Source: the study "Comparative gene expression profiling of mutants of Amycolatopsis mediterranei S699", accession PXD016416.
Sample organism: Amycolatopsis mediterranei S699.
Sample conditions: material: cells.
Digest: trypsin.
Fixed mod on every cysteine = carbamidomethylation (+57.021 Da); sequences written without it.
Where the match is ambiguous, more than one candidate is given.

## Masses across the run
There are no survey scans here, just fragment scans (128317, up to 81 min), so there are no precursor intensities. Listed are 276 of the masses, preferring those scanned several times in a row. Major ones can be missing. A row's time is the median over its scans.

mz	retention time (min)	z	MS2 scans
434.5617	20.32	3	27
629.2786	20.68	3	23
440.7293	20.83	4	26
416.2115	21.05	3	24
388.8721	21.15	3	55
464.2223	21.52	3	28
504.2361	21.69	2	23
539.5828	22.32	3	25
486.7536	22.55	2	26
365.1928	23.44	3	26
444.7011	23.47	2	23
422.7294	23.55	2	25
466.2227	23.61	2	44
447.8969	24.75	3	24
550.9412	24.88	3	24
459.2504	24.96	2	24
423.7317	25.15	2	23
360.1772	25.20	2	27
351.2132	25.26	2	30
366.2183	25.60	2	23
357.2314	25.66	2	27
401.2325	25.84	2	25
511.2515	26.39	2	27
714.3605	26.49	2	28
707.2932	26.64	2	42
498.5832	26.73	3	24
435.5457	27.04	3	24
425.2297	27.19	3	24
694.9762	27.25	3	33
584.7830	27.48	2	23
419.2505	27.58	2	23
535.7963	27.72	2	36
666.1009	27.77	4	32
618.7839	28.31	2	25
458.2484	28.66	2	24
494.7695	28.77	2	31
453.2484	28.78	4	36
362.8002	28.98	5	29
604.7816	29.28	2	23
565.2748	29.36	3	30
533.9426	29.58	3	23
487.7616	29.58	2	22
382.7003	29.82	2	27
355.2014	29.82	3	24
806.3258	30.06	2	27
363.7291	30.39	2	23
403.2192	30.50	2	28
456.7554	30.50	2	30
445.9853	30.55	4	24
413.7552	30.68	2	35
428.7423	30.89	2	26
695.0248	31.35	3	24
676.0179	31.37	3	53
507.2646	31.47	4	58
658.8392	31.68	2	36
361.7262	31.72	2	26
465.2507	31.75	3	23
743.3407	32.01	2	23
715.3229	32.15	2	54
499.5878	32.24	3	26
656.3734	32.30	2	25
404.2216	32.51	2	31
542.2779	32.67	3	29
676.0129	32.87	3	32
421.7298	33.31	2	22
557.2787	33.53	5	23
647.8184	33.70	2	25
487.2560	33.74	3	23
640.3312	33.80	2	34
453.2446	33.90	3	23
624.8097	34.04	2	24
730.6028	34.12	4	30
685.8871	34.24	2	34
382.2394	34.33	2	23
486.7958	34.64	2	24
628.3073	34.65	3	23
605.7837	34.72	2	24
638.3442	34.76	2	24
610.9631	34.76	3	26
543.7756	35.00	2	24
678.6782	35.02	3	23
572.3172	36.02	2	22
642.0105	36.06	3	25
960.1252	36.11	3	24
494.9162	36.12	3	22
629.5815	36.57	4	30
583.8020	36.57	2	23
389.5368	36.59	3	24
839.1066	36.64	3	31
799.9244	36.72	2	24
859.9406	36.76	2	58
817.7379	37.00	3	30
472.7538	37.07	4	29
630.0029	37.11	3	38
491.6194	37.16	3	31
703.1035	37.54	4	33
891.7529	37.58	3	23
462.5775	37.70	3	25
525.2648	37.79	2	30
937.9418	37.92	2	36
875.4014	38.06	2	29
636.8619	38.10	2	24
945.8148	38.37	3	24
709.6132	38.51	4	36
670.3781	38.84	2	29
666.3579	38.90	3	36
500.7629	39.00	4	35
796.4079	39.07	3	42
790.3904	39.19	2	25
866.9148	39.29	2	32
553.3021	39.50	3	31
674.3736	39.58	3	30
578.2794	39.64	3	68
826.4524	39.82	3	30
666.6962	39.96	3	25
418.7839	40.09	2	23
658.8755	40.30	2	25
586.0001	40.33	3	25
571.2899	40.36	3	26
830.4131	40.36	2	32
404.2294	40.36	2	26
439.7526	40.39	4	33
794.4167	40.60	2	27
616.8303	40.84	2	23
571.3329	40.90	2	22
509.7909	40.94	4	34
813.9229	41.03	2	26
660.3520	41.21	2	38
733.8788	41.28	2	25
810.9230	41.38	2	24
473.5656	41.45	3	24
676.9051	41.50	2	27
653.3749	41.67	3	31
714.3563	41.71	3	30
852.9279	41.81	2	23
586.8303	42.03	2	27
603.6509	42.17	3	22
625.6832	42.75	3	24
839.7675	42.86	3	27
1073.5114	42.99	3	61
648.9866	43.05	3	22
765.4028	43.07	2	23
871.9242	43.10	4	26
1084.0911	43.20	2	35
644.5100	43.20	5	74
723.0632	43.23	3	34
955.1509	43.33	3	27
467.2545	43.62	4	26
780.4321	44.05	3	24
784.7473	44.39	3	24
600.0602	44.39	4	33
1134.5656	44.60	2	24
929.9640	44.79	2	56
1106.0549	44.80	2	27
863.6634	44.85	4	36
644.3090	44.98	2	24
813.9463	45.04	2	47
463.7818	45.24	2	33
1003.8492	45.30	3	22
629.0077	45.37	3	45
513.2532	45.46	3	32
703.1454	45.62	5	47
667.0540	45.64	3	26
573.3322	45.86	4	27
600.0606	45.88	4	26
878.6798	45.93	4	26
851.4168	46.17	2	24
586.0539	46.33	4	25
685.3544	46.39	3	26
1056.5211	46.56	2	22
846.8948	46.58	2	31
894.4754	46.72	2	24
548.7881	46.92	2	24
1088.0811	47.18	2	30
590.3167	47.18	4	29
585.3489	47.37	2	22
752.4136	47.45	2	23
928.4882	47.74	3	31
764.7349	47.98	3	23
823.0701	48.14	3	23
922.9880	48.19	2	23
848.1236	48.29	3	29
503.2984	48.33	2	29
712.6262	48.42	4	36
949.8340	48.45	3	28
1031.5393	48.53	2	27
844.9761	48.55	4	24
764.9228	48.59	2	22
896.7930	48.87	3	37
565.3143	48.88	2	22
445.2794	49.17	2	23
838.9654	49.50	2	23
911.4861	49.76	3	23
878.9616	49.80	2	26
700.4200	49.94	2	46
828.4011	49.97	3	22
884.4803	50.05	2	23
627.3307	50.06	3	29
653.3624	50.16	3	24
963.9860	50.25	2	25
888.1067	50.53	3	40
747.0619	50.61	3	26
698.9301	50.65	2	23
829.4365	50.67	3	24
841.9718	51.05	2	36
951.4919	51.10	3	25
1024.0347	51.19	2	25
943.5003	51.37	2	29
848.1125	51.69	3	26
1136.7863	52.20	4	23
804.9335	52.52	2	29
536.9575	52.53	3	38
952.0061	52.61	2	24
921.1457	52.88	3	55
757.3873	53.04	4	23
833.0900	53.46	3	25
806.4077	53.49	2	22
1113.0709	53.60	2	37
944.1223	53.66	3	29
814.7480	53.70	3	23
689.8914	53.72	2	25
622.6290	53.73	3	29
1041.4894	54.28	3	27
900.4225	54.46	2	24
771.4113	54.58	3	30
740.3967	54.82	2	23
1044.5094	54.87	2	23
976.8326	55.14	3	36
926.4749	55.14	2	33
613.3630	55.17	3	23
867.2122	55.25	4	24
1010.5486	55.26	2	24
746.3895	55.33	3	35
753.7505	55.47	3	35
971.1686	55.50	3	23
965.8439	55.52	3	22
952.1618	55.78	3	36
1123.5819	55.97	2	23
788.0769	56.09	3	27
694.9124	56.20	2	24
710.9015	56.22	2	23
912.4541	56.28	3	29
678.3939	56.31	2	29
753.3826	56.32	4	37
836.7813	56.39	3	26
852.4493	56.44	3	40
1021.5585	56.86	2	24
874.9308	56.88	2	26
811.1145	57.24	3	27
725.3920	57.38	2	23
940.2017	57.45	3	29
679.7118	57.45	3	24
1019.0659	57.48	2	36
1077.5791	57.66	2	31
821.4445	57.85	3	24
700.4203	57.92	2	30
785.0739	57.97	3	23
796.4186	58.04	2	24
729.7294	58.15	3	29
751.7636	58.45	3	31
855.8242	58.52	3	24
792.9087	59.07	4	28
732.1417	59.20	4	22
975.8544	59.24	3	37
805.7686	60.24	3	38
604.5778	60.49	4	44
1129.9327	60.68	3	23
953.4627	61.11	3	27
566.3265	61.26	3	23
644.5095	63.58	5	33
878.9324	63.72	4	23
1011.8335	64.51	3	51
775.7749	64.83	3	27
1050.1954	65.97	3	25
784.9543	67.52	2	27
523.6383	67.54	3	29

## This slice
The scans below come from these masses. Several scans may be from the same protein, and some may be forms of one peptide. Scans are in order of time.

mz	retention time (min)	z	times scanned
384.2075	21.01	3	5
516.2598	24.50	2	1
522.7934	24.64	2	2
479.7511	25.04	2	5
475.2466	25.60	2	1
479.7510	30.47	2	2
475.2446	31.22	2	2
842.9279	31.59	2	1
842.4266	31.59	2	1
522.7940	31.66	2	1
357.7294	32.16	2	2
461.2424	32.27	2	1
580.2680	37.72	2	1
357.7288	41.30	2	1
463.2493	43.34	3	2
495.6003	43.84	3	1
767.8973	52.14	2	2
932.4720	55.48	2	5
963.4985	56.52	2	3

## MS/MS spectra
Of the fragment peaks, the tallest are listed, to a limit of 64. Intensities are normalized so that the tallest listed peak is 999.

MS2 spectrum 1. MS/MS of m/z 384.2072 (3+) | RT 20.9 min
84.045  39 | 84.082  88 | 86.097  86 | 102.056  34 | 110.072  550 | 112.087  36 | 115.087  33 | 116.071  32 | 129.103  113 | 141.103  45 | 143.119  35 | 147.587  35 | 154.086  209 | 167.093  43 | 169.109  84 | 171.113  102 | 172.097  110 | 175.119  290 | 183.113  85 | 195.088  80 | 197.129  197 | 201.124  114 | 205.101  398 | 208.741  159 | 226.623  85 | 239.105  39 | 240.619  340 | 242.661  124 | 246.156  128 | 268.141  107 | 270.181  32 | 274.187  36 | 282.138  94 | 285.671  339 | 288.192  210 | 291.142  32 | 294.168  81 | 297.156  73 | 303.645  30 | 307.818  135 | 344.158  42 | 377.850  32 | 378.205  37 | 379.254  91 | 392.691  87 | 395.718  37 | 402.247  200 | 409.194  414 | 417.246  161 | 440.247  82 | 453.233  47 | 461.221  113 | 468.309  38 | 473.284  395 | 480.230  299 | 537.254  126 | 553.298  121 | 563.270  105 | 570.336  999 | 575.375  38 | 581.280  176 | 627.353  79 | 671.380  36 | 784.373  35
Proposed sequence: RHDATPAQVR
Confidence in the match: 99%
What each peak is:
84.045  39 imm(Q-NH3) | 84.082  88 n/a | 86.097  86 n/a | 102.056  34 n/a | 110.072  550 imm(H) | 112.087  36 imm(R-NH3) | 115.087  33 n/a | 116.071  32 n/a | 129.103  113 n/a | 141.103  45 n/a | 143.119  35 n/a | 147.587  35 b2^2 | 154.086  209 n/a | 167.093  43 n/a | 169.109  84 n/a | 171.113  102 n/a | 172.097  110 n/a | 175.119  290 y1 | 183.113  85 n/a | 195.088  80 n/a | 197.129  197 n/a | 201.124  114 n/a | 205.101  398 b3^2 | 208.741  159 n/a | 226.623  85 n/a | 239.105  39 n/a | 240.619  340 b4^2 | 242.661  124 n/a | 246.156  128 n/a | 268.141  107 n/a | 270.181  32 n/a | 274.187  36 y2 | 282.138  94 b5-H2O^2 | 285.671  339 y5^2 | 288.192  210 n/a | 291.142  32 b5^2 | 294.168  81 b2 | 297.156  73 int(PAQ) | 303.645  30 n/a | 307.818  135 n/a | 344.158  42 n/a | 377.850  32 n/a | 378.205  37 precursor-H2O^3 | 379.254  91 n/a | 392.691  87 n/a | 395.718  37 n/a | 402.247  200 y3 | 409.194  414 b3 | 417.246  161 n/a | 440.247  82 n/a | 453.233  47 n/a | 461.221  113 n/a | 468.309  38 n/a | 473.284  395 y4 | 480.230  299 b4 | 537.254  126 n/a | 553.298  121 n/a | 563.270  105 b5-H2O | 570.336  999 y5 | 575.375  38 n/a | 581.280  176 b5 | 627.353  79 n/a | 671.380  36 y6 | 784.373  35 n/a

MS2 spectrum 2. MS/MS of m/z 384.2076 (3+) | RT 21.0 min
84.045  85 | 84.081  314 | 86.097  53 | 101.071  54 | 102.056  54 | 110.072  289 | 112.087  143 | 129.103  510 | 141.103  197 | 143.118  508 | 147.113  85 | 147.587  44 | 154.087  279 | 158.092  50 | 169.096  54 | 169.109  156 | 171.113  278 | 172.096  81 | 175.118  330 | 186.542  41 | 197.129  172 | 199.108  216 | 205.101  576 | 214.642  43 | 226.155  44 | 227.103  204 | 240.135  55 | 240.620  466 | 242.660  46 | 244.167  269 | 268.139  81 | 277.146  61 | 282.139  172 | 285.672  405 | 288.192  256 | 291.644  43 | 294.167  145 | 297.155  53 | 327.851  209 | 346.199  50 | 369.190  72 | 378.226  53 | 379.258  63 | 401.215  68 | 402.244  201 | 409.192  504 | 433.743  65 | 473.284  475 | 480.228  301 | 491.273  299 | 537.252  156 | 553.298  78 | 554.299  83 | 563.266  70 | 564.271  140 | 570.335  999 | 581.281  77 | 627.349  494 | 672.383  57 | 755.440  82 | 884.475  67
The same precursor as scan 1 and at about the same time. Shared peaks include that scan's b4, b4^2, b5, y1, y3, y4, y5 and y5^2.
Proposed sequence: RHDATPAQVR
Confidence in the match: 99%
What each peak is:
84.045  85 imm(Q-NH3) | 84.081  314 n/a | 86.097  53 n/a | 101.071  54 imm(Q) | 102.056  54 n/a | 110.072  289 imm(H) | 112.087  143 imm(R-NH3) | 129.103  510 n/a | 141.103  197 int(PA-CO) | 143.118  508 n/a | 147.113  85 n/a | 147.587  44 b2^2 | 154.087  279 n/a | 158.092  50 y1-NH3 | 169.096  54 int(PA) | 169.109  156 n/a | 171.113  278 int(TP-CO) | 172.096  81 n/a | 175.118  330 y1 | 186.542  41 n/a | 197.129  172 n/a | 199.108  216 int(TP) | 205.101  576 b3^2 | 214.642  43 n/a | 226.155  44 n/a | 227.103  204 n/a | 240.135  55 n/a | 240.620  466 b4^2 | 242.660  46 n/a | 244.167  269 n/a | 268.139  81 n/a | 277.146  61 b2-NH3 | 282.139  172 b5-H2O^2 | 285.672  405 y5^2 | 288.192  256 n/a | 291.644  43 n/a | 294.167  145 b2 | 297.155  53 int(PAQ) | 327.851  209 n/a | 346.199  50 n/a | 369.190  72 n/a | 378.226  53 n/a | 379.258  63 n/a | 401.215  68 n/a | 402.244  201 y3 | 409.192  504 b3 | 433.743  65 n/a | 473.284  475 y4 | 480.228  301 b4 | 491.273  299 n/a | 537.252  156 n/a | 553.298  78 n/a | 554.299  83 n/a | 563.266  70 b5-H2O | 564.271  140 n/a | 570.335  999 y5 | 581.281  77 b5 | 627.349  494 n/a | 672.383  57 n/a | 755.440  82 n/a | 884.475  67 n/a

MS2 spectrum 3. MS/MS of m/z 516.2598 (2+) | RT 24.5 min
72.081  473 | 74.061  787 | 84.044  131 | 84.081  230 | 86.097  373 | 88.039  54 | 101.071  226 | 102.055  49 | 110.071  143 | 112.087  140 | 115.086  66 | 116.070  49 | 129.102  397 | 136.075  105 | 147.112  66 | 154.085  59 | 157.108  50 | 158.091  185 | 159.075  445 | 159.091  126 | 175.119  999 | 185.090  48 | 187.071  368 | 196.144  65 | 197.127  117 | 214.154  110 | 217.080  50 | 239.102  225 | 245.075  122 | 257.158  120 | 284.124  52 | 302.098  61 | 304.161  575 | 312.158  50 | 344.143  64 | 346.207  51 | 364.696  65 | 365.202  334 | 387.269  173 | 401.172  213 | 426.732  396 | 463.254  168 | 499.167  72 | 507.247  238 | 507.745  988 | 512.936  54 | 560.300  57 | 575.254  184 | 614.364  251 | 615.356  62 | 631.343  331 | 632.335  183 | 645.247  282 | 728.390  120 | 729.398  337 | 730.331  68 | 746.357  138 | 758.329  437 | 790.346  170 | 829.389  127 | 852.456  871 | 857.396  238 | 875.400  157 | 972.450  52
Proposed sequence: REDDELVR
Confidence in the match: 99%
What each peak is:
72.081  473 imm(V) | 74.061  787 n/a | 84.044  131 imm(E-H2O) | 84.081  230 n/a | 86.097  373 imm(L/I) | 88.039  54 imm(D) | 101.071  226 n/a | 102.055  49 imm(E) | 110.071  143 n/a | 112.087  140 imm(R-NH3) | 115.086  66 n/a | 116.070  49 n/a | 129.102  397 n/a | 136.075  105 n/a | 147.112  66 n/a | 154.085  59 n/a | 157.108  50 y1-H2O | 158.091  185 y1-NH3 | 159.075  445 n/a | 159.091  126 n/a | 175.119  999 y1 | 185.090  48 n/a | 187.071  368 n/a | 196.144  65 n/a | 197.127  117 n/a | 214.154  110 n/a | 217.080  50 n/a | 239.102  225 n/a | 245.075  122 n/a | 257.158  120 y2-NH3 | 284.124  52 n/a | 302.098  61 n/a | 304.161  575 n/a | 312.158  50 n/a | 344.143  64 n/a | 346.207  51 n/a | 364.696  65 n/a | 365.202  334 n/a | 387.269  173 y3 | 401.172  213 b3 | 426.732  396 n/a | 463.254  168 n/a | 499.167  72 n/a | 507.247  238 precursor-H2O^2 | 507.745  988 precursor-NH3^2 | 512.936  54 n/a | 560.300  57 n/a | 575.254  184 n/a | 614.364  251 n/a | 615.356  62 n/a | 631.343  331 y5 | 632.335  183 n/a | 645.247  282 b5 | 728.390  120 n/a | 729.398  337 n/a | 730.331  68 a6 | 746.357  138 y6 | 758.329  437 b6 | 790.346  170 n/a | 829.389  127 n/a | 852.456  871 n/a | 857.396  238 b7 | 875.400  157 y7 | 972.450  52 n/a
Likely co-fragmented peptide: DADPADVQAK, 2+, precursor 515.25. Ions: y1 147.112, b2 187.071, b3 302.098, y3 346.207, y5 560.300, y7 728.390

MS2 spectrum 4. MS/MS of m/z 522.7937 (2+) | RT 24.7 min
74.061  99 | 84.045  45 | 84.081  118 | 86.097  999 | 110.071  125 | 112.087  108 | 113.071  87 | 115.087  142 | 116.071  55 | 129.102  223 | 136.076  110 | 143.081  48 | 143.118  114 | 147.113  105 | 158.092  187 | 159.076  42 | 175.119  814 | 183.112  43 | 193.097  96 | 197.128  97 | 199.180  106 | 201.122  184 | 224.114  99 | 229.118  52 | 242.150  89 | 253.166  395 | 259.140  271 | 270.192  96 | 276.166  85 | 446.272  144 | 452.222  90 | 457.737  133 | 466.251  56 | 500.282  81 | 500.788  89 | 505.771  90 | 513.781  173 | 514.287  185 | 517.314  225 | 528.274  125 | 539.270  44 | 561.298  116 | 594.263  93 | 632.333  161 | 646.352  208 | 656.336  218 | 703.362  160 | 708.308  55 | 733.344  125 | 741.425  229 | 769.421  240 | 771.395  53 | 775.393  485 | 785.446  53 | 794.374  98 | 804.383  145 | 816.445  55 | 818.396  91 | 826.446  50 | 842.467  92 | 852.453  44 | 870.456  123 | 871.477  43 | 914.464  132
Proposed sequence: LREEAGITR
Confidence in the match: 99%
What each peak is:
74.061  99 imm(T) | 84.045  45 imm(E-H2O) | 84.081  118 n/a | 86.097  999 imm(L/I) | 110.071  125 n/a | 112.087  108 imm(R-NH3) | 113.071  87 n/a | 115.087  142 n/a | 116.071  55 n/a | 129.102  223 n/a | 136.076  110 n/a | 143.081  48 n/a | 143.118  114 n/a | 147.113  105 n/a | 158.092  187 y1-NH3 | 159.076  42 n/a | 175.119  814 y1 | 183.112  43 n/a | 193.097  96 n/a | 197.128  97 n/a | 199.180  106 n/a | 201.122  184 n/a | 224.114  99 n/a | 229.118  52 n/a | 242.150  89 int(AGI) | 253.166  395 b2-NH3 | 259.140  271 y2-NH3 | 270.192  96 b2 | 276.166  85 y2 | 446.272  144 y4 | 452.222  90 n/a | 457.737  133 y8-NH3^2 | 466.251  56 y8^2 | 500.282  81 y5-NH3 | 500.788  89 n/a | 505.771  90 n/a | 513.781  173 n/a | 514.287  185 n/a | 517.314  225 y5 | 528.274  125 b4 | 539.270  44 n/a | 561.298  116 n/a | 594.263  93 n/a | 632.333  161 n/a | 646.352  208 y6 | 656.336  218 b6 | 703.362  160 n/a | 708.308  55 n/a | 733.344  125 n/a | 741.425  229 a7 | 769.421  240 b7 | 771.395  53 n/a | 775.393  485 y7 | 785.446  53 n/a | 794.374  98 n/a | 804.383  145 n/a | 816.445  55 n/a | 818.396  91 n/a | 826.446  50 n/a | 842.467  92 n/a | 852.453  44 b8-H2O | 870.456  123 n/a | 871.477  43 n/a | 914.464  132 y8-NH3

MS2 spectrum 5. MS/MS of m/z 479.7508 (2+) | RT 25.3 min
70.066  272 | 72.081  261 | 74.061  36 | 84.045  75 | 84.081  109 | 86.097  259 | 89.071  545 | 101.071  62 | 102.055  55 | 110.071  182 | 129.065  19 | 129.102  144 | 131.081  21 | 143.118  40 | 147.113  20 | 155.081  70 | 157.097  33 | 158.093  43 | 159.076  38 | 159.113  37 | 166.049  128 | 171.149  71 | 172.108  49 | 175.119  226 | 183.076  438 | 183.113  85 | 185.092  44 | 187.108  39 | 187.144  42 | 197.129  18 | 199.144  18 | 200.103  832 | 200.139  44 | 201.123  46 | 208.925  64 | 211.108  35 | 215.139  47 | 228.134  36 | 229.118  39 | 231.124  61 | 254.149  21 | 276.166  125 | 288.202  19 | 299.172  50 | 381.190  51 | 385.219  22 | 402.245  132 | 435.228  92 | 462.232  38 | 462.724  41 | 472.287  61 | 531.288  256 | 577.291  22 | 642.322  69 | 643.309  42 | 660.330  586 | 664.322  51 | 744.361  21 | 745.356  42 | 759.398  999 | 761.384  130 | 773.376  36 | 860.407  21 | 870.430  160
Proposed sequence: AQVEENLR
Confidence in the match: 99%
What each peak is:
70.066  272 n/a | 72.081  261 imm(V) | 74.061  36 n/a | 84.045  75 imm(E-H2O) | 84.081  109 n/a | 86.097  259 imm(L/I) | 89.071  545 n/a | 101.071  62 imm(Q) | 102.055  55 imm(E) | 110.071  182 n/a | 129.065  19 n/a | 129.102  144 n/a | 131.081  21 n/a | 143.118  40 n/a | 147.113  20 n/a | 155.081  70 n/a | 157.097  33 n/a | 158.093  43 y1-NH3 | 159.076  38 n/a | 159.113  37 n/a | 166.049  128 n/a | 171.149  71 n/a | 172.108  49 a2 | 175.119  226 y1 | 183.076  438 b2-NH3 | 183.113  85 n/a | 185.092  44 n/a | 187.108  39 n/a | 187.144  42 n/a | 197.129  18 n/a | 199.144  18 n/a | 200.103  832 b2 | 200.139  44 int(QV-CO) | 201.123  46 int(VE-CO) | 208.925  64 n/a | 211.108  35 int(VE-H2O) | 215.139  47 n/a | 228.134  36 int(QV) | 229.118  39 int(VE) | 231.124  61 n/a | 254.149  21 n/a | 276.166  125 n/a | 288.202  19 y2 | 299.172  50 b3 | 381.190  51 n/a | 385.219  22 y3-NH3 | 402.245  132 y3 | 435.228  92 y7-H2O^2 | 462.232  38 n/a | 462.724  41 n/a | 472.287  61 n/a | 531.288  256 y4 | 577.291  22 n/a | 642.322  69 y5-H2O | 643.309  42 y5-NH3 | 660.330  586 y5 | 664.322  51 n/a | 744.361  21 n/a | 745.356  42 n/a | 759.398  999 y6 | 761.384  130 n/a | 773.376  36 n/a | 860.407  21 n/a | 870.430  160 y7-NH3

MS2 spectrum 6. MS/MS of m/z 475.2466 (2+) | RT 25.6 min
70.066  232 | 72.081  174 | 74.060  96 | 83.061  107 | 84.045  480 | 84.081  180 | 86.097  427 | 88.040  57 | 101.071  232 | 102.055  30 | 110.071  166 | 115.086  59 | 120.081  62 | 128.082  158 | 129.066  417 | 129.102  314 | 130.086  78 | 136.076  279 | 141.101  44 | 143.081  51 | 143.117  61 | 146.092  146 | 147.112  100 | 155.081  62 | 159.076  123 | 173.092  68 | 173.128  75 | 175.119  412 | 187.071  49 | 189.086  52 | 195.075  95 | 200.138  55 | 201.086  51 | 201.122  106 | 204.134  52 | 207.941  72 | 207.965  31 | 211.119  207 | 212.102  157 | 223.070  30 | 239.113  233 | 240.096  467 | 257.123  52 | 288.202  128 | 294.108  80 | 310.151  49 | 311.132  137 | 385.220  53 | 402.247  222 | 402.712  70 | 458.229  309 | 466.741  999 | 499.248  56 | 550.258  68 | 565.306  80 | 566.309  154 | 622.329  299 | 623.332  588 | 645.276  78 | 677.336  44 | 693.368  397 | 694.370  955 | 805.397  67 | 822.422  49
Proposed sequence: QQAGYNIR
Confidence in the match: 99%
What each peak is:
70.066  232 n/a | 72.081  174 n/a | 74.060  96 n/a | 83.061  107 n/a | 84.045  480 imm(Q-NH3) | 84.081  180 n/a | 86.097  427 imm(L/I) | 88.040  57 n/a | 101.071  232 a1 | 102.055  30 n/a | 110.071  166 n/a | 115.086  59 n/a | 120.081  62 n/a | 128.082  158 n/a | 129.066  417 int(AG) | 129.102  314 n/a | 130.086  78 n/a | 136.076  279 imm(Y) | 141.101  44 n/a | 143.081  51 n/a | 143.117  61 n/a | 146.092  146 n/a | 147.112  100 n/a | 155.081  62 n/a | 159.076  123 n/a | 173.092  68 n/a | 173.128  75 n/a | 175.119  412 y1 | 187.071  49 n/a | 189.086  52 n/a | 195.075  95 n/a | 200.138  55 n/a | 201.086  51 n/a | 201.122  106 n/a | 204.134  52 n/a | 207.941  72 n/a | 207.965  31 n/a | 211.119  207 n/a | 212.102  157 n/a | 223.070  30 n/a | 239.113  233 b2-H2O | 240.096  467 b2-NH3 | 257.123  52 b2 | 288.202  128 y2 | 294.108  80 n/a | 310.151  49 b3-H2O | 311.132  137 b3-NH3 | 385.220  53 y3-NH3 | 402.247  222 y3 | 402.712  70 n/a | 458.229  309 n/a | 466.741  999 n/a | 499.248  56 n/a | 550.258  68 n/a | 565.306  80 y4 | 566.309  154 n/a | 622.329  299 y5 | 623.332  588 n/a | 645.276  78 n/a | 677.336  44 n/a | 693.368  397 y6 | 694.370  955 n/a | 805.397  67 n/a | 822.422  49 n/a

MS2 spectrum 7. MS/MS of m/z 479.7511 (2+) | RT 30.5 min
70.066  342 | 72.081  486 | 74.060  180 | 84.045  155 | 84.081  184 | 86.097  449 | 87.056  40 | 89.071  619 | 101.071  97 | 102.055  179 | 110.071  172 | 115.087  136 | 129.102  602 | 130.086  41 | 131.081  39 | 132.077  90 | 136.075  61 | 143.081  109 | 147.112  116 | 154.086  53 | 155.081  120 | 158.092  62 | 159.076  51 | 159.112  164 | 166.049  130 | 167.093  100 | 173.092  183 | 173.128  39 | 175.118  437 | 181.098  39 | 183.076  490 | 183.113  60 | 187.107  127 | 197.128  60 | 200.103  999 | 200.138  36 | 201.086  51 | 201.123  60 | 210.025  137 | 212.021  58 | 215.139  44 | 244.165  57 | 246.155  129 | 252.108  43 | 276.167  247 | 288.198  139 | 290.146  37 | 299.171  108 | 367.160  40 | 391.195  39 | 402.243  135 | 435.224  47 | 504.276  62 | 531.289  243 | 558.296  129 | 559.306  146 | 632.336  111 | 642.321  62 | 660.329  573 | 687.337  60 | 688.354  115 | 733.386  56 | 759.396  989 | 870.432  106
The same precursor as scan 5, but 5 min later. Recurring here: scan 5's b2, b3, y1, y2, y3, y4, y5 and y6.
Proposed sequence: AQVEENLR
Confidence in the match: 99%
What each peak is:
70.066  342 n/a | 72.081  486 imm(V) | 74.060  180 n/a | 84.045  155 imm(E-H2O) | 84.081  184 n/a | 86.097  449 imm(L/I) | 87.056  40 imm(N) | 89.071  619 n/a | 101.071  97 imm(Q) | 102.055  179 imm(E) | 110.071  172 n/a | 115.087  136 n/a | 129.102  602 n/a | 130.086  41 n/a | 131.081  39 n/a | 132.077  90 n/a | 136.075  61 n/a | 143.081  109 n/a | 147.112  116 n/a | 154.086  53 n/a | 155.081  120 n/a | 158.092  62 y1-NH3 | 159.076  51 n/a | 159.112  164 n/a | 166.049  130 n/a | 167.093  100 n/a | 173.092  183 n/a | 173.128  39 n/a | 175.118  437 y1 | 181.098  39 n/a | 183.076  490 b2-NH3 | 183.113  60 n/a | 187.107  127 n/a | 197.128  60 n/a | 200.103  999 b2 | 200.138  36 n/a | 201.086  51 n/a | 201.123  60 n/a | 210.025  137 n/a | 212.021  58 n/a | 215.139  44 n/a | 244.165  57 n/a | 246.155  129 n/a | 252.108  43 n/a | 276.167  247 n/a | 288.198  139 y2 | 290.146  37 n/a | 299.171  108 b3 | 367.160  40 n/a | 391.195  39 n/a | 402.243  135 y3 | 435.224  47 y7-H2O^2 | 504.276  62 n/a | 531.289  243 y4 | 558.296  129 n/a | 559.306  146 n/a | 632.336  111 n/a | 642.321  62 y5-H2O | 660.329  573 y5 | 687.337  60 n/a | 688.354  115 n/a | 733.386  56 n/a | 759.396  989 y6 | 870.432  106 y7-NH3

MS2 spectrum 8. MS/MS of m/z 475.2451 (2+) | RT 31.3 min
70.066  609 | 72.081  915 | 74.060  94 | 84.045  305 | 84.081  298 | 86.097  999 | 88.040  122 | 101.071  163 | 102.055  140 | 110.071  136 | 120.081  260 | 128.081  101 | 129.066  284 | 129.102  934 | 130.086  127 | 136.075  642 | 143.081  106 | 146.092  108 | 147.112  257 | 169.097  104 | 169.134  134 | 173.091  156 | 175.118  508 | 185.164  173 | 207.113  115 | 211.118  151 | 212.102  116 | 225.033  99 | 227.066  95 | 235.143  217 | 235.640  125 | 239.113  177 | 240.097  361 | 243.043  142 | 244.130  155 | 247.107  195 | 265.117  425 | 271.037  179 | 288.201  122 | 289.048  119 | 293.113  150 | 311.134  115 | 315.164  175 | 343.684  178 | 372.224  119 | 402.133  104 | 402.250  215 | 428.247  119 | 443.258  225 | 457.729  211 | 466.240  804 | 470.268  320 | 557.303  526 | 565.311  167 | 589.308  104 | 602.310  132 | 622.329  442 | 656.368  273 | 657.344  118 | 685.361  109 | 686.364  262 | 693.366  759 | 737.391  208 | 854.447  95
Same precursor as scan 6, but 6 min later. The peaks in common include that scan's y1, y2, y3, y4, y5 and y6.
Proposed sequence: QQAGYNIR
Confidence in the match: 99%
What each peak is:
70.066  609 n/a | 72.081  915 n/a | 74.060  94 n/a | 84.045  305 imm(Q-NH3) | 84.081  298 n/a | 86.097  999 imm(L/I) | 88.040  122 n/a | 101.071  163 a1 | 102.055  140 n/a | 110.071  136 n/a | 120.081  260 n/a | 128.081  101 n/a | 129.066  284 n/a | 129.102  934 n/a | 130.086  127 n/a | 136.075  642 imm(Y) | 143.081  106 n/a | 146.092  108 n/a | 147.112  257 n/a | 169.097  104 n/a | 169.134  134 n/a | 173.091  156 n/a | 175.118  508 y1 | 185.164  173 n/a | 207.113  115 n/a | 211.118  151 n/a | 212.102  116 n/a | 225.033  99 n/a | 227.066  95 n/a | 235.143  217 n/a | 235.640  125 n/a | 239.113  177 b2-H2O | 240.097  361 b2-NH3 | 243.043  142 n/a | 244.130  155 n/a | 247.107  195 n/a | 265.117  425 n/a | 271.037  179 n/a | 288.201  122 y2 | 289.048  119 n/a | 293.113  150 n/a | 311.134  115 b3-NH3 | 315.164  175 n/a | 343.684  178 n/a | 372.224  119 n/a | 402.133  104 n/a | 402.250  215 y3 | 428.247  119 n/a | 443.258  225 n/a | 457.729  211 n/a | 466.240  804 precursor-H2O^2 | 470.268  320 n/a | 557.303  526 n/a | 565.311  167 y4 | 589.308  104 n/a | 602.310  132 n/a | 622.329  442 y5 | 656.368  273 n/a | 657.344  118 n/a | 685.361  109 n/a | 686.364  262 n/a | 693.366  759 y6 | 737.391  208 n/a | 854.447  95 n/a

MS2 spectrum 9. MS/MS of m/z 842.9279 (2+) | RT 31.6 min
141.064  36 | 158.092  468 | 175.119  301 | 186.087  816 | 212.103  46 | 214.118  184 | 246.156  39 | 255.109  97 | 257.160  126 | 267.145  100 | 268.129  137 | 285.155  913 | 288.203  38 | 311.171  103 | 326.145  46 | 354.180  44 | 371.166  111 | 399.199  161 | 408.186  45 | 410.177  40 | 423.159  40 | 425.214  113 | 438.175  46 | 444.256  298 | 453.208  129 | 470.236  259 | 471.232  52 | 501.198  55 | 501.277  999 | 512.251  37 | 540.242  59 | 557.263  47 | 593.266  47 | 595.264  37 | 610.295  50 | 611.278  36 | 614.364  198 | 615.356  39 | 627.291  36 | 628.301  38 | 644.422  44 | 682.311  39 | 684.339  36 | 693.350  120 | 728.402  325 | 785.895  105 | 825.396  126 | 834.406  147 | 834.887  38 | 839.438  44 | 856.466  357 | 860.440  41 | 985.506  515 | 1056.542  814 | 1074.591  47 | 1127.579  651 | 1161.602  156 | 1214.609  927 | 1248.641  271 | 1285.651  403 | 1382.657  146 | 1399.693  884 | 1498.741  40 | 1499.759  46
Proposed sequence: NAVNASAAEQNIGPTAR picked at isotope +1
Confidence in the match: 99%
What each peak is:
141.064  36 n/a | 158.092  468 a2 | 175.119  301 y1 | 186.087  816 b2 | 212.103  46 n/a | 214.118  184 int(VN) | 246.156  39 y2 | 255.109  97 n/a | 257.160  126 a3 | 267.145  100 b3-H2O | 268.129  137 b3-NH3 | 285.155  913 b3 | 288.203  38 n/a | 311.171  103 n/a | 326.145  46 n/a | 354.180  44 n/a | 371.166  111 n/a | 399.199  161 b4 | 408.186  45 n/a | 410.177  40 n/a | 423.159  40 n/a | 425.214  113 n/a | 438.175  46 n/a | 444.256  298 y4 | 453.208  129 b5-NH3 | 470.236  259 b5 | 471.232  52 n/a | 501.198  55 n/a | 501.277  999 y5 | 512.251  37 n/a | 540.242  59 b6-NH3 | 557.263  47 b6 | 593.266  47 n/a | 595.264  37 n/a | 610.295  50 b7-H2O | 611.278  36 b7-NH3 | 614.364  198 y6 | 615.356  39 n/a | 627.291  36 n/a | 628.301  38 b7 | 644.422  44 n/a | 682.311  39 b8-NH3 | 684.339  36 n/a | 693.350  120 n/a | 728.402  325 y7 | 785.895  105 n/a | 825.396  126 n/a | 834.406  147 n/a | 834.887  38 n/a | 839.438  44 y8-NH3 | 856.466  357 y8 | 860.440  41 n/a | 985.506  515 y9 | 1056.542  814 y10 | 1074.591  47 n/a | 1127.579  651 y11 | 1161.602  156 n/a | 1214.609  927 y12 | 1248.641  271 n/a | 1285.651  403 y13 | 1382.657  146 y14-NH3 | 1399.693  884 y14 | 1498.741  40 n/a | 1499.759  46 n/a

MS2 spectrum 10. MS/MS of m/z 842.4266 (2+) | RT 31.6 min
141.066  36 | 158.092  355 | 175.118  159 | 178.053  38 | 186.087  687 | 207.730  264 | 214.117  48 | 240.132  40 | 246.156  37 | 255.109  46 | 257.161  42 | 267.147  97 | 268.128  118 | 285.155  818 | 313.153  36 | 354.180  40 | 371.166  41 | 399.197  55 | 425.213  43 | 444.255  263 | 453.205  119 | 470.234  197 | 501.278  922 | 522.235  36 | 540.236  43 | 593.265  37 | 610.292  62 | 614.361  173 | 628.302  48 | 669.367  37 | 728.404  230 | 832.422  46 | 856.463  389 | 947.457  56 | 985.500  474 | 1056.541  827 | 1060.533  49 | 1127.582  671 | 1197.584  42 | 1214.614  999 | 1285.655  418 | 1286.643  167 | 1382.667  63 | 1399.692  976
Proposed sequence: NAVNASAAEQNIGPTAR
Confidence in the match: 99%
What each peak is:
141.066  36 n/a | 158.092  355 a2 | 175.118  159 y1 | 178.053  38 n/a | 186.087  687 b2 | 207.730  264 n/a | 214.117  48 int(VN) | 240.132  40 n/a | 246.156  37 y2 | 255.109  46 n/a | 257.161  42 a3 | 267.147  97 b3-H2O | 268.128  118 b3-NH3 | 285.155  818 b3 | 313.153  36 n/a | 354.180  40 n/a | 371.166  41 n/a | 399.197  55 b4 | 425.213  43 n/a | 444.255  263 y4 | 453.205  119 b5-NH3 | 470.234  197 b5 | 501.278  922 y5 | 522.235  36 n/a | 540.236  43 b6-NH3 | 593.265  37 n/a | 610.292  62 b7-H2O | 614.361  173 y6 | 628.302  48 b7 | 669.367  37 n/a | 728.404  230 y7 | 832.422  46 n/a | 856.463  389 y8 | 947.457  56 n/a | 985.500  474 y9 | 1056.541  827 y10 | 1060.533  49 n/a | 1127.582  671 y11 | 1197.584  42 y12-NH3 | 1214.614  999 y12 | 1285.655  418 y13 | 1286.643  167 n/a | 1382.667  63 y14-NH3 | 1399.692  976 y14

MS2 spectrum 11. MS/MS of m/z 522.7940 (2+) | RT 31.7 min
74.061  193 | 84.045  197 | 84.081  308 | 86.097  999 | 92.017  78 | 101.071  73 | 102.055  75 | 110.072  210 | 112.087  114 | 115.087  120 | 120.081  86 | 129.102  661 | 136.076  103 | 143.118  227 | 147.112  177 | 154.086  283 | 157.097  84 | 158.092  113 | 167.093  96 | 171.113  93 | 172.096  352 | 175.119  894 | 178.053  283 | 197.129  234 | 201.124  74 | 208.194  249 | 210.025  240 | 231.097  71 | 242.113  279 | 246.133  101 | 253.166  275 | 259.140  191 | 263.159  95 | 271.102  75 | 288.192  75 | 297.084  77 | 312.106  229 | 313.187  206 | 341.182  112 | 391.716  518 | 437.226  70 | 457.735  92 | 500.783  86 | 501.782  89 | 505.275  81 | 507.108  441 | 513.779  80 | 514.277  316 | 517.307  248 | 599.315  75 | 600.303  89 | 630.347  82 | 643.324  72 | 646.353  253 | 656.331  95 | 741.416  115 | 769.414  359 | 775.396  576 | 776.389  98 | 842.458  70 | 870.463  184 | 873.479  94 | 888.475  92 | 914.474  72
The same precursor as scan 4, but 7 min later. Shared peaks include scan 4's b6, b7, y1, y5, y6 and y7.
Proposed sequence: LREEAGITR
Confidence in the match: 99%
What each peak is:
74.061  193 imm(T) | 84.045  197 imm(E-H2O) | 84.081  308 n/a | 86.097  999 imm(L/I) | 92.017  78 n/a | 101.071  73 n/a | 102.055  75 imm(E) | 110.072  210 n/a | 112.087  114 imm(R-NH3) | 115.087  120 n/a | 120.081  86 n/a | 129.102  661 n/a | 136.076  103 n/a | 143.118  227 n/a | 147.112  177 n/a | 154.086  283 n/a | 157.097  84 n/a | 158.092  113 y1-NH3 | 167.093  96 n/a | 171.113  93 n/a | 172.096  352 n/a | 175.119  894 y1 | 178.053  283 n/a | 197.129  234 n/a | 201.124  74 n/a | 208.194  249 n/a | 210.025  240 n/a | 231.097  71 n/a | 242.113  279 n/a | 246.133  101 n/a | 253.166  275 b2-NH3 | 259.140  191 y2-NH3 | 263.159  95 n/a | 271.102  75 n/a | 288.192  75 n/a | 297.084  77 n/a | 312.106  229 n/a | 313.187  206 n/a | 341.182  112 n/a | 391.716  518 n/a | 437.226  70 n/a | 457.735  92 y8-NH3^2 | 500.783  86 n/a | 501.782  89 n/a | 505.275  81 n/a | 507.108  441 n/a | 513.779  80 precursor-H2O^2 | 514.277  316 precursor-NH3^2 | 517.307  248 y5 | 599.315  75 b5 | 600.303  89 n/a | 630.347  82 n/a | 643.324  72 n/a | 646.353  253 y6 | 656.331  95 b6 | 741.416  115 n/a | 769.414  359 b7 | 775.396  576 y7 | 776.389  98 n/a | 842.458  70 n/a | 870.463  184 b8 | 873.479  94 n/a | 888.475  92 n/a | 914.474  72 y8-NH3

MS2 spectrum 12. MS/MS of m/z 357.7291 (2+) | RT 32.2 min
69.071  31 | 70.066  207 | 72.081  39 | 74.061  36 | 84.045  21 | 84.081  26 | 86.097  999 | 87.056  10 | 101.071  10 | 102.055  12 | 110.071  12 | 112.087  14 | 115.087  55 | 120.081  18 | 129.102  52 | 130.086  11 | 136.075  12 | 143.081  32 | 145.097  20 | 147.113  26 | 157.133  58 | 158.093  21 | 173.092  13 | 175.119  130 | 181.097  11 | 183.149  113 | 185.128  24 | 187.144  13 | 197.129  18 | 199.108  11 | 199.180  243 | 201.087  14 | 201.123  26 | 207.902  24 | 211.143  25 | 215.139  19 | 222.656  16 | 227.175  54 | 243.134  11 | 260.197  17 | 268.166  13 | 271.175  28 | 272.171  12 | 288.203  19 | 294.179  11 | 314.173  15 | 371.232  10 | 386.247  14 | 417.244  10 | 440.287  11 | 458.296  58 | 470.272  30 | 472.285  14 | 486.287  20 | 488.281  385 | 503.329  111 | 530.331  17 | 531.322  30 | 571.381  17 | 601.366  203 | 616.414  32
Proposed sequence: LIAQAAK
Confidence in the match: 90%
What each peak is:
69.071  31 n/a | 70.066  207 n/a | 72.081  39 n/a | 74.061  36 n/a | 84.045  21 imm(Q-NH3) | 84.081  26 imm(K-NH3) | 86.097  999 imm(L/I) | 87.056  10 n/a | 101.071  10 imm(Q) | 102.055  12 n/a | 110.071  12 n/a | 112.087  14 n/a | 115.087  55 int(AA-CO) | 120.081  18 n/a | 129.102  52 y1-H2O | 130.086  11 y1-NH3 | 136.075  12 n/a | 143.081  32 int(AA) | 145.097  20 n/a | 147.113  26 y1 | 157.133  58 int(IA-CO) | 158.093  21 n/a | 173.092  13 n/a | 175.119  130 n/a | 181.097  11 n/a | 183.149  113 n/a | 185.128  24 int(IA) | 187.144  13 n/a | 197.129  18 n/a | 199.108  11 n/a | 199.180  243 a2 | 201.087  14 n/a | 201.123  26 y2-NH3 | 207.902  24 n/a | 211.143  25 n/a | 215.139  19 n/a | 222.656  16 n/a | 227.175  54 b2 | 243.134  11 n/a | 260.197  17 n/a | 268.166  13 n/a | 271.175  28 y3-H2O | 272.171  12 n/a | 288.203  19 n/a | 294.179  11 n/a | 314.173  15 n/a | 371.232  10 n/a | 386.247  14 n/a | 417.244  10 y4 | 440.287  11 n/a | 458.296  58 n/a | 470.272  30 n/a | 472.285  14 n/a | 486.287  20 n/a | 488.281  385 y5 | 503.329  111 n/a | 530.331  17 n/a | 531.322  30 n/a | 571.381  17 n/a | 601.366  203 y6 | 616.414  32 n/a

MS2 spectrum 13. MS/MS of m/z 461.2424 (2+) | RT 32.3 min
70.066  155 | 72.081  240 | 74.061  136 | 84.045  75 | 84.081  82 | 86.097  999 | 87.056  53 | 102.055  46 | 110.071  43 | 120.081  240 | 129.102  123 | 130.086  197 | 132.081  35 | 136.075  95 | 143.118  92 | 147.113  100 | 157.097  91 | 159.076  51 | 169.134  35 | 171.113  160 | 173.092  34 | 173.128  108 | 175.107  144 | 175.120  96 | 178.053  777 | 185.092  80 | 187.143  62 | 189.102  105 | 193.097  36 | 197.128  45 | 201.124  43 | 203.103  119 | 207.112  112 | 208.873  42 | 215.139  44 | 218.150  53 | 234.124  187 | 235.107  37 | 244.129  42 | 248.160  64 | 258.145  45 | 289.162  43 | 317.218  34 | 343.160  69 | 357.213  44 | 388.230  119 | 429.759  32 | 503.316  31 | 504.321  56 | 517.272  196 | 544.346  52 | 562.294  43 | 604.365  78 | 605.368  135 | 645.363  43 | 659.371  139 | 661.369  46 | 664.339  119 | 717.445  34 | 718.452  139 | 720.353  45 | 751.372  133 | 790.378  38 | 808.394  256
Proposed sequence: LGSFEVNR
Confidence in the match: 99%
What each peak is:
70.066  155 n/a | 72.081  240 imm(V) | 74.061  136 n/a | 84.045  75 imm(E-H2O) | 84.081  82 n/a | 86.097  999 imm(L/I) | 87.056  53 imm(N) | 102.055  46 imm(E) | 110.071  43 n/a | 120.081  240 imm(F) | 129.102  123 n/a | 130.086  197 n/a | 132.081  35 n/a | 136.075  95 n/a | 143.118  92 a2 | 147.113  100 n/a | 157.097  91 n/a | 159.076  51 n/a | 169.134  35 n/a | 171.113  160 b2 | 173.092  34 n/a | 173.128  108 n/a | 175.107  144 n/a | 175.120  96 y1 | 178.053  777 n/a | 185.092  80 n/a | 187.143  62 n/a | 189.102  105 n/a | 193.097  36 n/a | 197.128  45 n/a | 201.124  43 n/a | 203.103  119 n/a | 207.112  112 n/a | 208.873  42 n/a | 215.139  44 n/a | 218.150  53 n/a | 234.124  187 n/a | 235.107  37 n/a | 244.129  42 n/a | 248.160  64 n/a | 258.145  45 b3 | 289.162  43 y2 | 317.218  34 n/a | 343.160  69 int(EVN) | 357.213  44 n/a | 388.230  119 y3 | 429.759  32 n/a | 503.316  31 n/a | 504.321  56 n/a | 517.272  196 y4 | 544.346  52 n/a | 562.294  43 n/a | 604.365  78 n/a | 605.368  135 n/a | 645.363  43 n/a | 659.371  139 n/a | 661.369  46 n/a | 664.339  119 y5 | 717.445  34 n/a | 718.452  139 n/a | 720.353  45 n/a | 751.372  133 y6 | 790.378  38 y7-H2O | 808.394  256 y7

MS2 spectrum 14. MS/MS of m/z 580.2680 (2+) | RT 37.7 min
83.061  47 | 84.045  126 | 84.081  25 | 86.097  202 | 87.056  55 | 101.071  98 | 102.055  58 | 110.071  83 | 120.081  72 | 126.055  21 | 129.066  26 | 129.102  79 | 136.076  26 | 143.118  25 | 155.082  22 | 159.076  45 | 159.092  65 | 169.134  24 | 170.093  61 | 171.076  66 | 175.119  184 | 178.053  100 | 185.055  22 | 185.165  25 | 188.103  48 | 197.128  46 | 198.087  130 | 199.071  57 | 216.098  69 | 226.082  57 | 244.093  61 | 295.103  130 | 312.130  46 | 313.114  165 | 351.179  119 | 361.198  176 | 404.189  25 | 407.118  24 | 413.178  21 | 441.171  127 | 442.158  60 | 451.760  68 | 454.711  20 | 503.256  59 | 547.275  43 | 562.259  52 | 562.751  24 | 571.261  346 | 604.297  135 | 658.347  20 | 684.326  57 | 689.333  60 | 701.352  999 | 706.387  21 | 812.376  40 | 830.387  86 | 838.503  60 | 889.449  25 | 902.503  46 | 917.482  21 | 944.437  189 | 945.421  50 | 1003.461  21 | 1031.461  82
Proposed sequence: QSNEPGWWR
Confidence in the match: 99%
What each peak is:
83.061  47 n/a | 84.045  126 imm(E-H2O) | 84.081  25 n/a | 86.097  202 n/a | 87.056  55 imm(N) | 101.071  98 a1 | 102.055  58 imm(E) | 110.071  83 n/a | 120.081  72 n/a | 126.055  21 n/a | 129.066  26 n/a | 129.102  79 n/a | 136.076  26 n/a | 143.118  25 n/a | 155.082  22 int(PG) | 159.076  45 n/a | 159.092  65 imm(W) | 169.134  24 n/a | 170.093  61 n/a | 171.076  66 n/a | 175.119  184 y1 | 178.053  100 n/a | 185.055  22 n/a | 185.165  25 n/a | 188.103  48 a2 | 197.128  46 n/a | 198.087  130 b2-H2O | 199.071  57 b2-NH3 | 216.098  69 b2 | 226.082  57 int(NE-H2O) | 244.093  61 int(NE) | 295.103  130 n/a | 312.130  46 b3-H2O | 313.114  165 b3-NH3 | 351.179  119 y5^2 | 361.198  176 y2 | 404.189  25 n/a | 407.118  24 n/a | 413.178  21 n/a | 441.171  127 b4-H2O | 442.158  60 b4-NH3 | 451.760  68 n/a | 454.711  20 n/a | 503.256  59 n/a | 547.275  43 y3 | 562.259  52 n/a | 562.751  24 n/a | 571.261  346 precursor-H2O^2 | 604.297  135 y4 | 658.347  20 n/a | 684.326  57 y5-NH3 | 689.333  60 n/a | 701.352  999 y5 | 706.387  21 n/a | 812.376  40 y6-H2O | 830.387  86 y6 | 838.503  60 n/a | 889.449  25 n/a | 902.503  46 n/a | 917.482  21 n/a | 944.437  189 y7 | 945.421  50 n/a | 1003.461  21 n/a | 1031.461  82 y8

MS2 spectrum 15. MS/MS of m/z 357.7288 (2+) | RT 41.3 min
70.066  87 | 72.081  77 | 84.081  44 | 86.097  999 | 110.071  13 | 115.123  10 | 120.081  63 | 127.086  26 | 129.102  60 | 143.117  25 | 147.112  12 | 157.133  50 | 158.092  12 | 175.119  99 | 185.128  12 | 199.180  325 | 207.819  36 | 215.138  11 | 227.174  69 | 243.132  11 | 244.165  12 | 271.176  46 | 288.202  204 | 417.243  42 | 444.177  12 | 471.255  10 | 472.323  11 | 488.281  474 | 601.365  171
Same precursor as scan 12, but 9 min later. The peaks in common include that scan's b2, y1, y4, y5 and y6.
Proposed sequence: LIAQAAK
Confidence in the match: 98%
What each peak is:
70.066  87 n/a | 72.081  77 n/a | 84.081  44 imm(K-NH3) | 86.097  999 imm(L/I) | 110.071  13 n/a | 115.123  10 n/a | 120.081  63 n/a | 127.086  26 n/a | 129.102  60 y1-H2O | 143.117  25 n/a | 147.112  12 y1 | 157.133  50 int(IA-CO) | 158.092  12 n/a | 175.119  99 n/a | 185.128  12 int(IA) | 199.180  325 a2 | 207.819  36 n/a | 215.138  11 n/a | 227.174  69 b2 | 243.132  11 n/a | 244.165  12 n/a | 271.176  46 y3-H2O | 288.202  204 n/a | 417.243  42 y4 | 444.177  12 n/a | 471.255  10 y5-NH3 | 472.323  11 n/a | 488.281  474 y5 | 601.365  171 y6

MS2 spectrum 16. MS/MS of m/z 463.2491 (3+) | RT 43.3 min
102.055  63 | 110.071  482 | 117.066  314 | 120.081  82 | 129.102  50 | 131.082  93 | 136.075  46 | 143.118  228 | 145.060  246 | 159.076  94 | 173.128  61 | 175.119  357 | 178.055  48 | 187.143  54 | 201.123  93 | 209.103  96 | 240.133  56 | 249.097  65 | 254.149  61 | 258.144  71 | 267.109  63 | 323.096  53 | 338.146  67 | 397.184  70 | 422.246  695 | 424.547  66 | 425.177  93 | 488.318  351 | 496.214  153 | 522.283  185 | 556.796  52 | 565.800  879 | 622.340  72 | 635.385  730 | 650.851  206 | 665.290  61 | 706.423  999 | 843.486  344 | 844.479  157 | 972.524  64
Proposed sequence: SGLSAEHAFSLLR
Confidence in the match: 99%
What each peak is:
102.055  63 imm(E) | 110.071  482 imm(H) | 117.066  314 a2 | 120.081  82 imm(F) | 129.102  50 n/a | 131.082  93 int(SA-CO) | 136.075  46 n/a | 143.118  228 n/a | 145.060  246 b2 | 159.076  94 int(SA) | 173.128  61 int(LS-CO) | 175.119  357 y1 | 178.055  48 n/a | 187.143  54 n/a | 201.123  93 int(LS) | 209.103  96 int(HA) | 240.133  56 b3-H2O | 249.097  65 int(EH-H2O) | 254.149  61 n/a | 258.144  71 b3 | 267.109  63 int(EH) | 323.096  53 n/a | 338.146  67 int(AEH) | 397.184  70 n/a | 422.246  695 y7^2 | 424.547  66 n/a | 425.177  93 int(SAEH) | 488.318  351 y4 | 496.214  153 n/a | 522.283  185 y9^2 | 556.796  52 y10-H2O^2 | 565.800  879 y10^2 | 622.340  72 y11^2 | 635.385  730 y5 | 650.851  206 y12^2 | 665.290  61 n/a | 706.423  999 y6 | 843.486  344 y7 | 844.479  157 n/a | 972.524  64 y8

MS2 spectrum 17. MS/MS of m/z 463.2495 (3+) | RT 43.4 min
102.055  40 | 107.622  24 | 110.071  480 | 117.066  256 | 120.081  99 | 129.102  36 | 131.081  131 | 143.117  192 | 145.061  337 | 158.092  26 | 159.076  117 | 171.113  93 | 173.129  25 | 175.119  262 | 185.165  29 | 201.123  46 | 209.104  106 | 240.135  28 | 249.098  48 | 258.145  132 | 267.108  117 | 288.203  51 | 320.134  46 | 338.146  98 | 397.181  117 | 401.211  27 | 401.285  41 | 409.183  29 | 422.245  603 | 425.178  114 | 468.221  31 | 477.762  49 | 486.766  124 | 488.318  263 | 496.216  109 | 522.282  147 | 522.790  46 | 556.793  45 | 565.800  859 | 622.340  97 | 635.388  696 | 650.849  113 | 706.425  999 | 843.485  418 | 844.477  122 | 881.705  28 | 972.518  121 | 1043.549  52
Same precursor as scan 16 and at about the same time. Recurring here: scan 16's y6, y7, y7^2, y8, y9^2, y10^2, y11^2 and y12^2.
Proposed sequence: SGLSAEHAFSLLR
Confidence in the match: 99%
What each peak is:
102.055  40 imm(E) | 107.622  24 n/a | 110.071  480 imm(H) | 117.066  256 a2 | 120.081  99 imm(F) | 129.102  36 n/a | 131.081  131 int(SA-CO) | 143.117  192 int(GL-CO) | 145.061  337 b2 | 158.092  26 y1-NH3 | 159.076  117 int(SA) | 171.113  93 int(GL) | 173.129  25 int(LS-CO) | 175.119  262 y1 | 185.165  29 n/a | 201.123  46 int(LS) | 209.104  106 int(HA) | 240.135  28 b3-H2O | 249.098  48 int(EH-H2O) | 258.145  132 b3 | 267.108  117 int(EH) | 288.203  51 y2 | 320.134  46 int(AEH-H2O) | 338.146  98 int(AEH) | 397.181  117 n/a | 401.211  27 n/a | 401.285  41 y3 | 409.183  29 int(AEHA) | 422.245  603 y7^2 | 425.178  114 int(SAEH) | 468.221  31 n/a | 477.762  49 y8-H2O^2 | 486.766  124 y8^2 | 488.318  263 y4 | 496.216  109 n/a | 522.282  147 y9^2 | 522.790  46 n/a | 556.793  45 y10-H2O^2 | 565.800  859 y10^2 | 622.340  97 y11^2 | 635.388  696 y5 | 650.849  113 y12^2 | 706.425  999 y6 | 843.485  418 y7 | 844.477  122 n/a | 881.705  28 n/a | 972.518  121 y8 | 1043.549  52 y9

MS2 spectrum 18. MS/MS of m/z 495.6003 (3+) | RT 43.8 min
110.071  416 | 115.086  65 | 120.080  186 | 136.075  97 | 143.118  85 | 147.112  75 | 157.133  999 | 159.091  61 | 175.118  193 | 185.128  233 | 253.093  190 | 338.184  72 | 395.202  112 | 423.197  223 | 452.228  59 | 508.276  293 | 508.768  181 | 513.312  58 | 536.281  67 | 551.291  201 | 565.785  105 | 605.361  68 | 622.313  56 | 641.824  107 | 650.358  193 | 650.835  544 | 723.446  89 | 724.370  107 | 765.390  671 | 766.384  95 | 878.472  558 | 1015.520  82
Proposed sequence: ALGLDHLDVVNYR
Confidence in the match: 99%
What each peak is:
110.071  416 imm(H) | 115.086  65 n/a | 120.080  186 n/a | 136.075  97 imm(Y) | 143.118  85 n/a | 147.112  75 n/a | 157.133  999 a2 | 159.091  61 n/a | 175.118  193 y1 | 185.128  233 b2 | 253.093  190 int(DH) | 338.184  72 y2 | 395.202  112 n/a | 423.197  223 int(GLDH) | 452.228  59 y3 | 508.276  293 y8^2 | 508.768  181 n/a | 513.312  58 n/a | 536.281  67 n/a | 551.291  201 y4 | 565.785  105 y9^2 | 605.361  68 n/a | 622.313  56 y10^2 | 641.824  107 y11-H2O^2 | 650.358  193 y5 | 650.835  544 y11^2 | 723.446  89 n/a | 724.370  107 n/a | 765.390  671 y6 | 766.384  95 n/a | 878.472  558 y7 | 1015.520  82 y8

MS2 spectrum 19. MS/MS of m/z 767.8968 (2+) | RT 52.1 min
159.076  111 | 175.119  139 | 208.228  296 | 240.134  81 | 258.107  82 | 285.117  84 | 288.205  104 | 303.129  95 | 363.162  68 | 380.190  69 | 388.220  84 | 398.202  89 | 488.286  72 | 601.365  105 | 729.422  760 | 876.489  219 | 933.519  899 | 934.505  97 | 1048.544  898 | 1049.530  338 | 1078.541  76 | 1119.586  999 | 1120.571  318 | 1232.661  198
Proposed sequence: GTGSLADGFGALAELR
Confidence in the match: 99%
What each peak is:
159.076  111 b2 | 175.119  139 y1 | 208.228  296 n/a | 240.134  81 n/a | 258.107  82 n/a | 285.117  84 b4-H2O | 288.205  104 y2 | 303.129  95 b4 | 363.162  68 n/a | 380.190  69 n/a | 388.220  84 n/a | 398.202  89 b5-H2O | 488.286  72 y4 | 601.365  105 y5 | 729.422  760 y7 | 876.489  219 y8 | 933.519  899 y9 | 934.505  97 n/a | 1048.544  898 y10 | 1049.530  338 n/a | 1078.541  76 n/a | 1119.586  999 y11 | 1120.571  318 n/a | 1232.661  198 y12

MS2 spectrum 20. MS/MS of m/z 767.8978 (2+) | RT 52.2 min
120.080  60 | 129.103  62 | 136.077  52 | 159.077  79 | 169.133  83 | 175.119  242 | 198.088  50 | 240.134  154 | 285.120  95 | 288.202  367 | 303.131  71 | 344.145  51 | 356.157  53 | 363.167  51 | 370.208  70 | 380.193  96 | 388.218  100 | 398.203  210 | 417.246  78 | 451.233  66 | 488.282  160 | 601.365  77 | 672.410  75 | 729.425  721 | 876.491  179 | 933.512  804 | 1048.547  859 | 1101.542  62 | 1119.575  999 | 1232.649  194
Same precursor as scan 19 and at about the same time. The peaks in common include that scan's y4, y5, y7, y8, y9, y10, y11 and y12.
Proposed sequence: GTGSLADGFGALAELR
Confidence in the match: 99%
What each peak is:
120.080  60 imm(F) | 129.103  62 n/a | 136.077  52 n/a | 159.077  79 b2 | 169.133  83 n/a | 175.119  242 y1 | 198.088  50 b3-H2O | 240.134  154 n/a | 285.120  95 b4-H2O | 288.202  367 y2 | 303.131  71 b4 | 344.145  51 n/a | 356.157  53 n/a | 363.167  51 n/a | 370.208  70 n/a | 380.193  96 n/a | 388.218  100 n/a | 398.203  210 b5-H2O | 417.246  78 y3 | 451.233  66 n/a | 488.282  160 y4 | 601.365  77 y5 | 672.410  75 y6 | 729.425  721 y7 | 876.491  179 y8 | 933.512  804 y9 | 1048.547  859 y10 | 1101.542  62 n/a | 1119.575  999 y11 | 1232.649  194 y12

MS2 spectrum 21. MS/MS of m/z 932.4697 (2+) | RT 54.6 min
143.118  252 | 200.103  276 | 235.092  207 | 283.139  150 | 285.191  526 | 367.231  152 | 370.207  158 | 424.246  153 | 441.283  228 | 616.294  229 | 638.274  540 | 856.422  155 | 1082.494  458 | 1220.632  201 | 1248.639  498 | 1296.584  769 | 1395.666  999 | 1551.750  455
Proposed sequence: none found

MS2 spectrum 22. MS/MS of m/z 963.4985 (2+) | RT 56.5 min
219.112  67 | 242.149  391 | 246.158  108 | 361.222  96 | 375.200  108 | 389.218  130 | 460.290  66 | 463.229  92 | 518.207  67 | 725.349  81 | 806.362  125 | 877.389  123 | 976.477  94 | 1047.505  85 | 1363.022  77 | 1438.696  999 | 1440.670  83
Proposed sequence: GIAFVPFFAVASATGEDAR
Confidence in the match: 90%
What each peak is:
219.112  67 int(AF) | 242.149  391 b3 | 246.158  108 y2 | 361.222  96 a4 | 375.200  108 n/a | 389.218  130 b4 | 460.290  66 n/a | 463.229  92 n/a | 518.207  67 n/a | 725.349  81 n/a | 806.362  125 y8 | 877.389  123 n/a | 976.477  94 y10 | 1047.505  85 y11 | 1363.022  77 n/a | 1438.696  999 y14 | 1440.670  83 n/a

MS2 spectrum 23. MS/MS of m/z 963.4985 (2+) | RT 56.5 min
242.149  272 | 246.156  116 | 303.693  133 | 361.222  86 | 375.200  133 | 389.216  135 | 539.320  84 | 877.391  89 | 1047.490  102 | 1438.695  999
Same precursor as scan 22 and at about the same time. The peaks in common include that scan's b3, b4, y2, y11 and y14.
Proposed sequence: GIAFVPFFAVASATGEDAR
Confidence in the match: 90%
What each peak is:
242.149  272 b3 | 246.156  116 y2 | 303.693  133 n/a | 361.222  86 a4 | 375.200  133 n/a | 389.216  135 b4 | 539.320  84 n/a | 877.391  89 y9 | 1047.490  102 y11 | 1438.695  999 y14

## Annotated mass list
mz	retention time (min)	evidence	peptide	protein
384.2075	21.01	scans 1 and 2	RHDATPAQVR	Oxidoreductase (A0A9R0NQV8)
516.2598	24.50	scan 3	REDDELVR	Oxidoreductase (A0A9R0NQV8)
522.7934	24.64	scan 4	LREEAGITR	DUF5753 domain-containing protein (A0A9R0P7U2)
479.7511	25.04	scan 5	AQVEENLR	Oxidoreductase (A0A9R0NQV8)
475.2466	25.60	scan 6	QQAGYNIR	DUF5753 domain-containing protein (A0A9R0P7U2)
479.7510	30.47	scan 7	AQVEENLR	Oxidoreductase (A0A9R0NQV8)
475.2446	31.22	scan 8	QQAGYNIR	DUF5753 domain-containing protein (A0A9R0P7U2)
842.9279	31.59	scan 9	NAVNASAAEQNIGPTAR picked at isotope +1	DUF5753 domain-containing protein (A0A9R0P7U2)
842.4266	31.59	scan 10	NAVNASAAEQNIGPTAR	DUF5753 domain-containing protein (A0A9R0P7U2)
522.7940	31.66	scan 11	LREEAGITR	DUF5753 domain-containing protein (A0A9R0P7U2)
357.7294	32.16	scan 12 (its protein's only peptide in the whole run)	LIAQAAK	Beta-lactamase (A0A9R0NZW4) (rests on one peptide)
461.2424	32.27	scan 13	LGSFEVNR	Oxidoreductase (A0A9R0NQV8)
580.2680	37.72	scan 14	QSNEPGWWR	DUF5753 domain-containing protein (A0A9R0P7U2)
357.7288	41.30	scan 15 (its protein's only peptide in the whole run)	LIAQAAK	Beta-lactamase (A0A9R0NZW4) (rests on one peptide)
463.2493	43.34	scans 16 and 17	SGLSAEHAFSLLR	DUF5753 domain-containing protein (A0A9R0P7U2)
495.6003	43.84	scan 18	ALGLDHLDVVNYR	Oxidoreductase (A0A9R0NQV8)
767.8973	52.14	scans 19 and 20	GTGSLADGFGALAELR	Oxidoreductase (A0A9R0NQV8)
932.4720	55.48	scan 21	no label	-
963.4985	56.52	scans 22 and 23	GIAFVPFFAVASATGEDAR	Oxidoreductase (A0A9R0NQV8)

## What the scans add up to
- Scans 1, 2, 3, 5, 7, 13, 18, 19, 20, 22 and 23: 7 peptides of Oxidoreductase (RAM_02355, A0A9R0NQV8). These scans cover residues 16-23, 113-133, 141-156, 196-203, 209-227 and 234-243 of its 289 residues.
- Scans 4, 6, 8, 9, 10, 11, 14, 16 and 17: 5 peptides of DUF5753 domain-containing protein (RAM_46355, A0A9R0P7U2). These scans cover residues 2-18, 29-45, 90-98 and 222-234 of its 292 residues.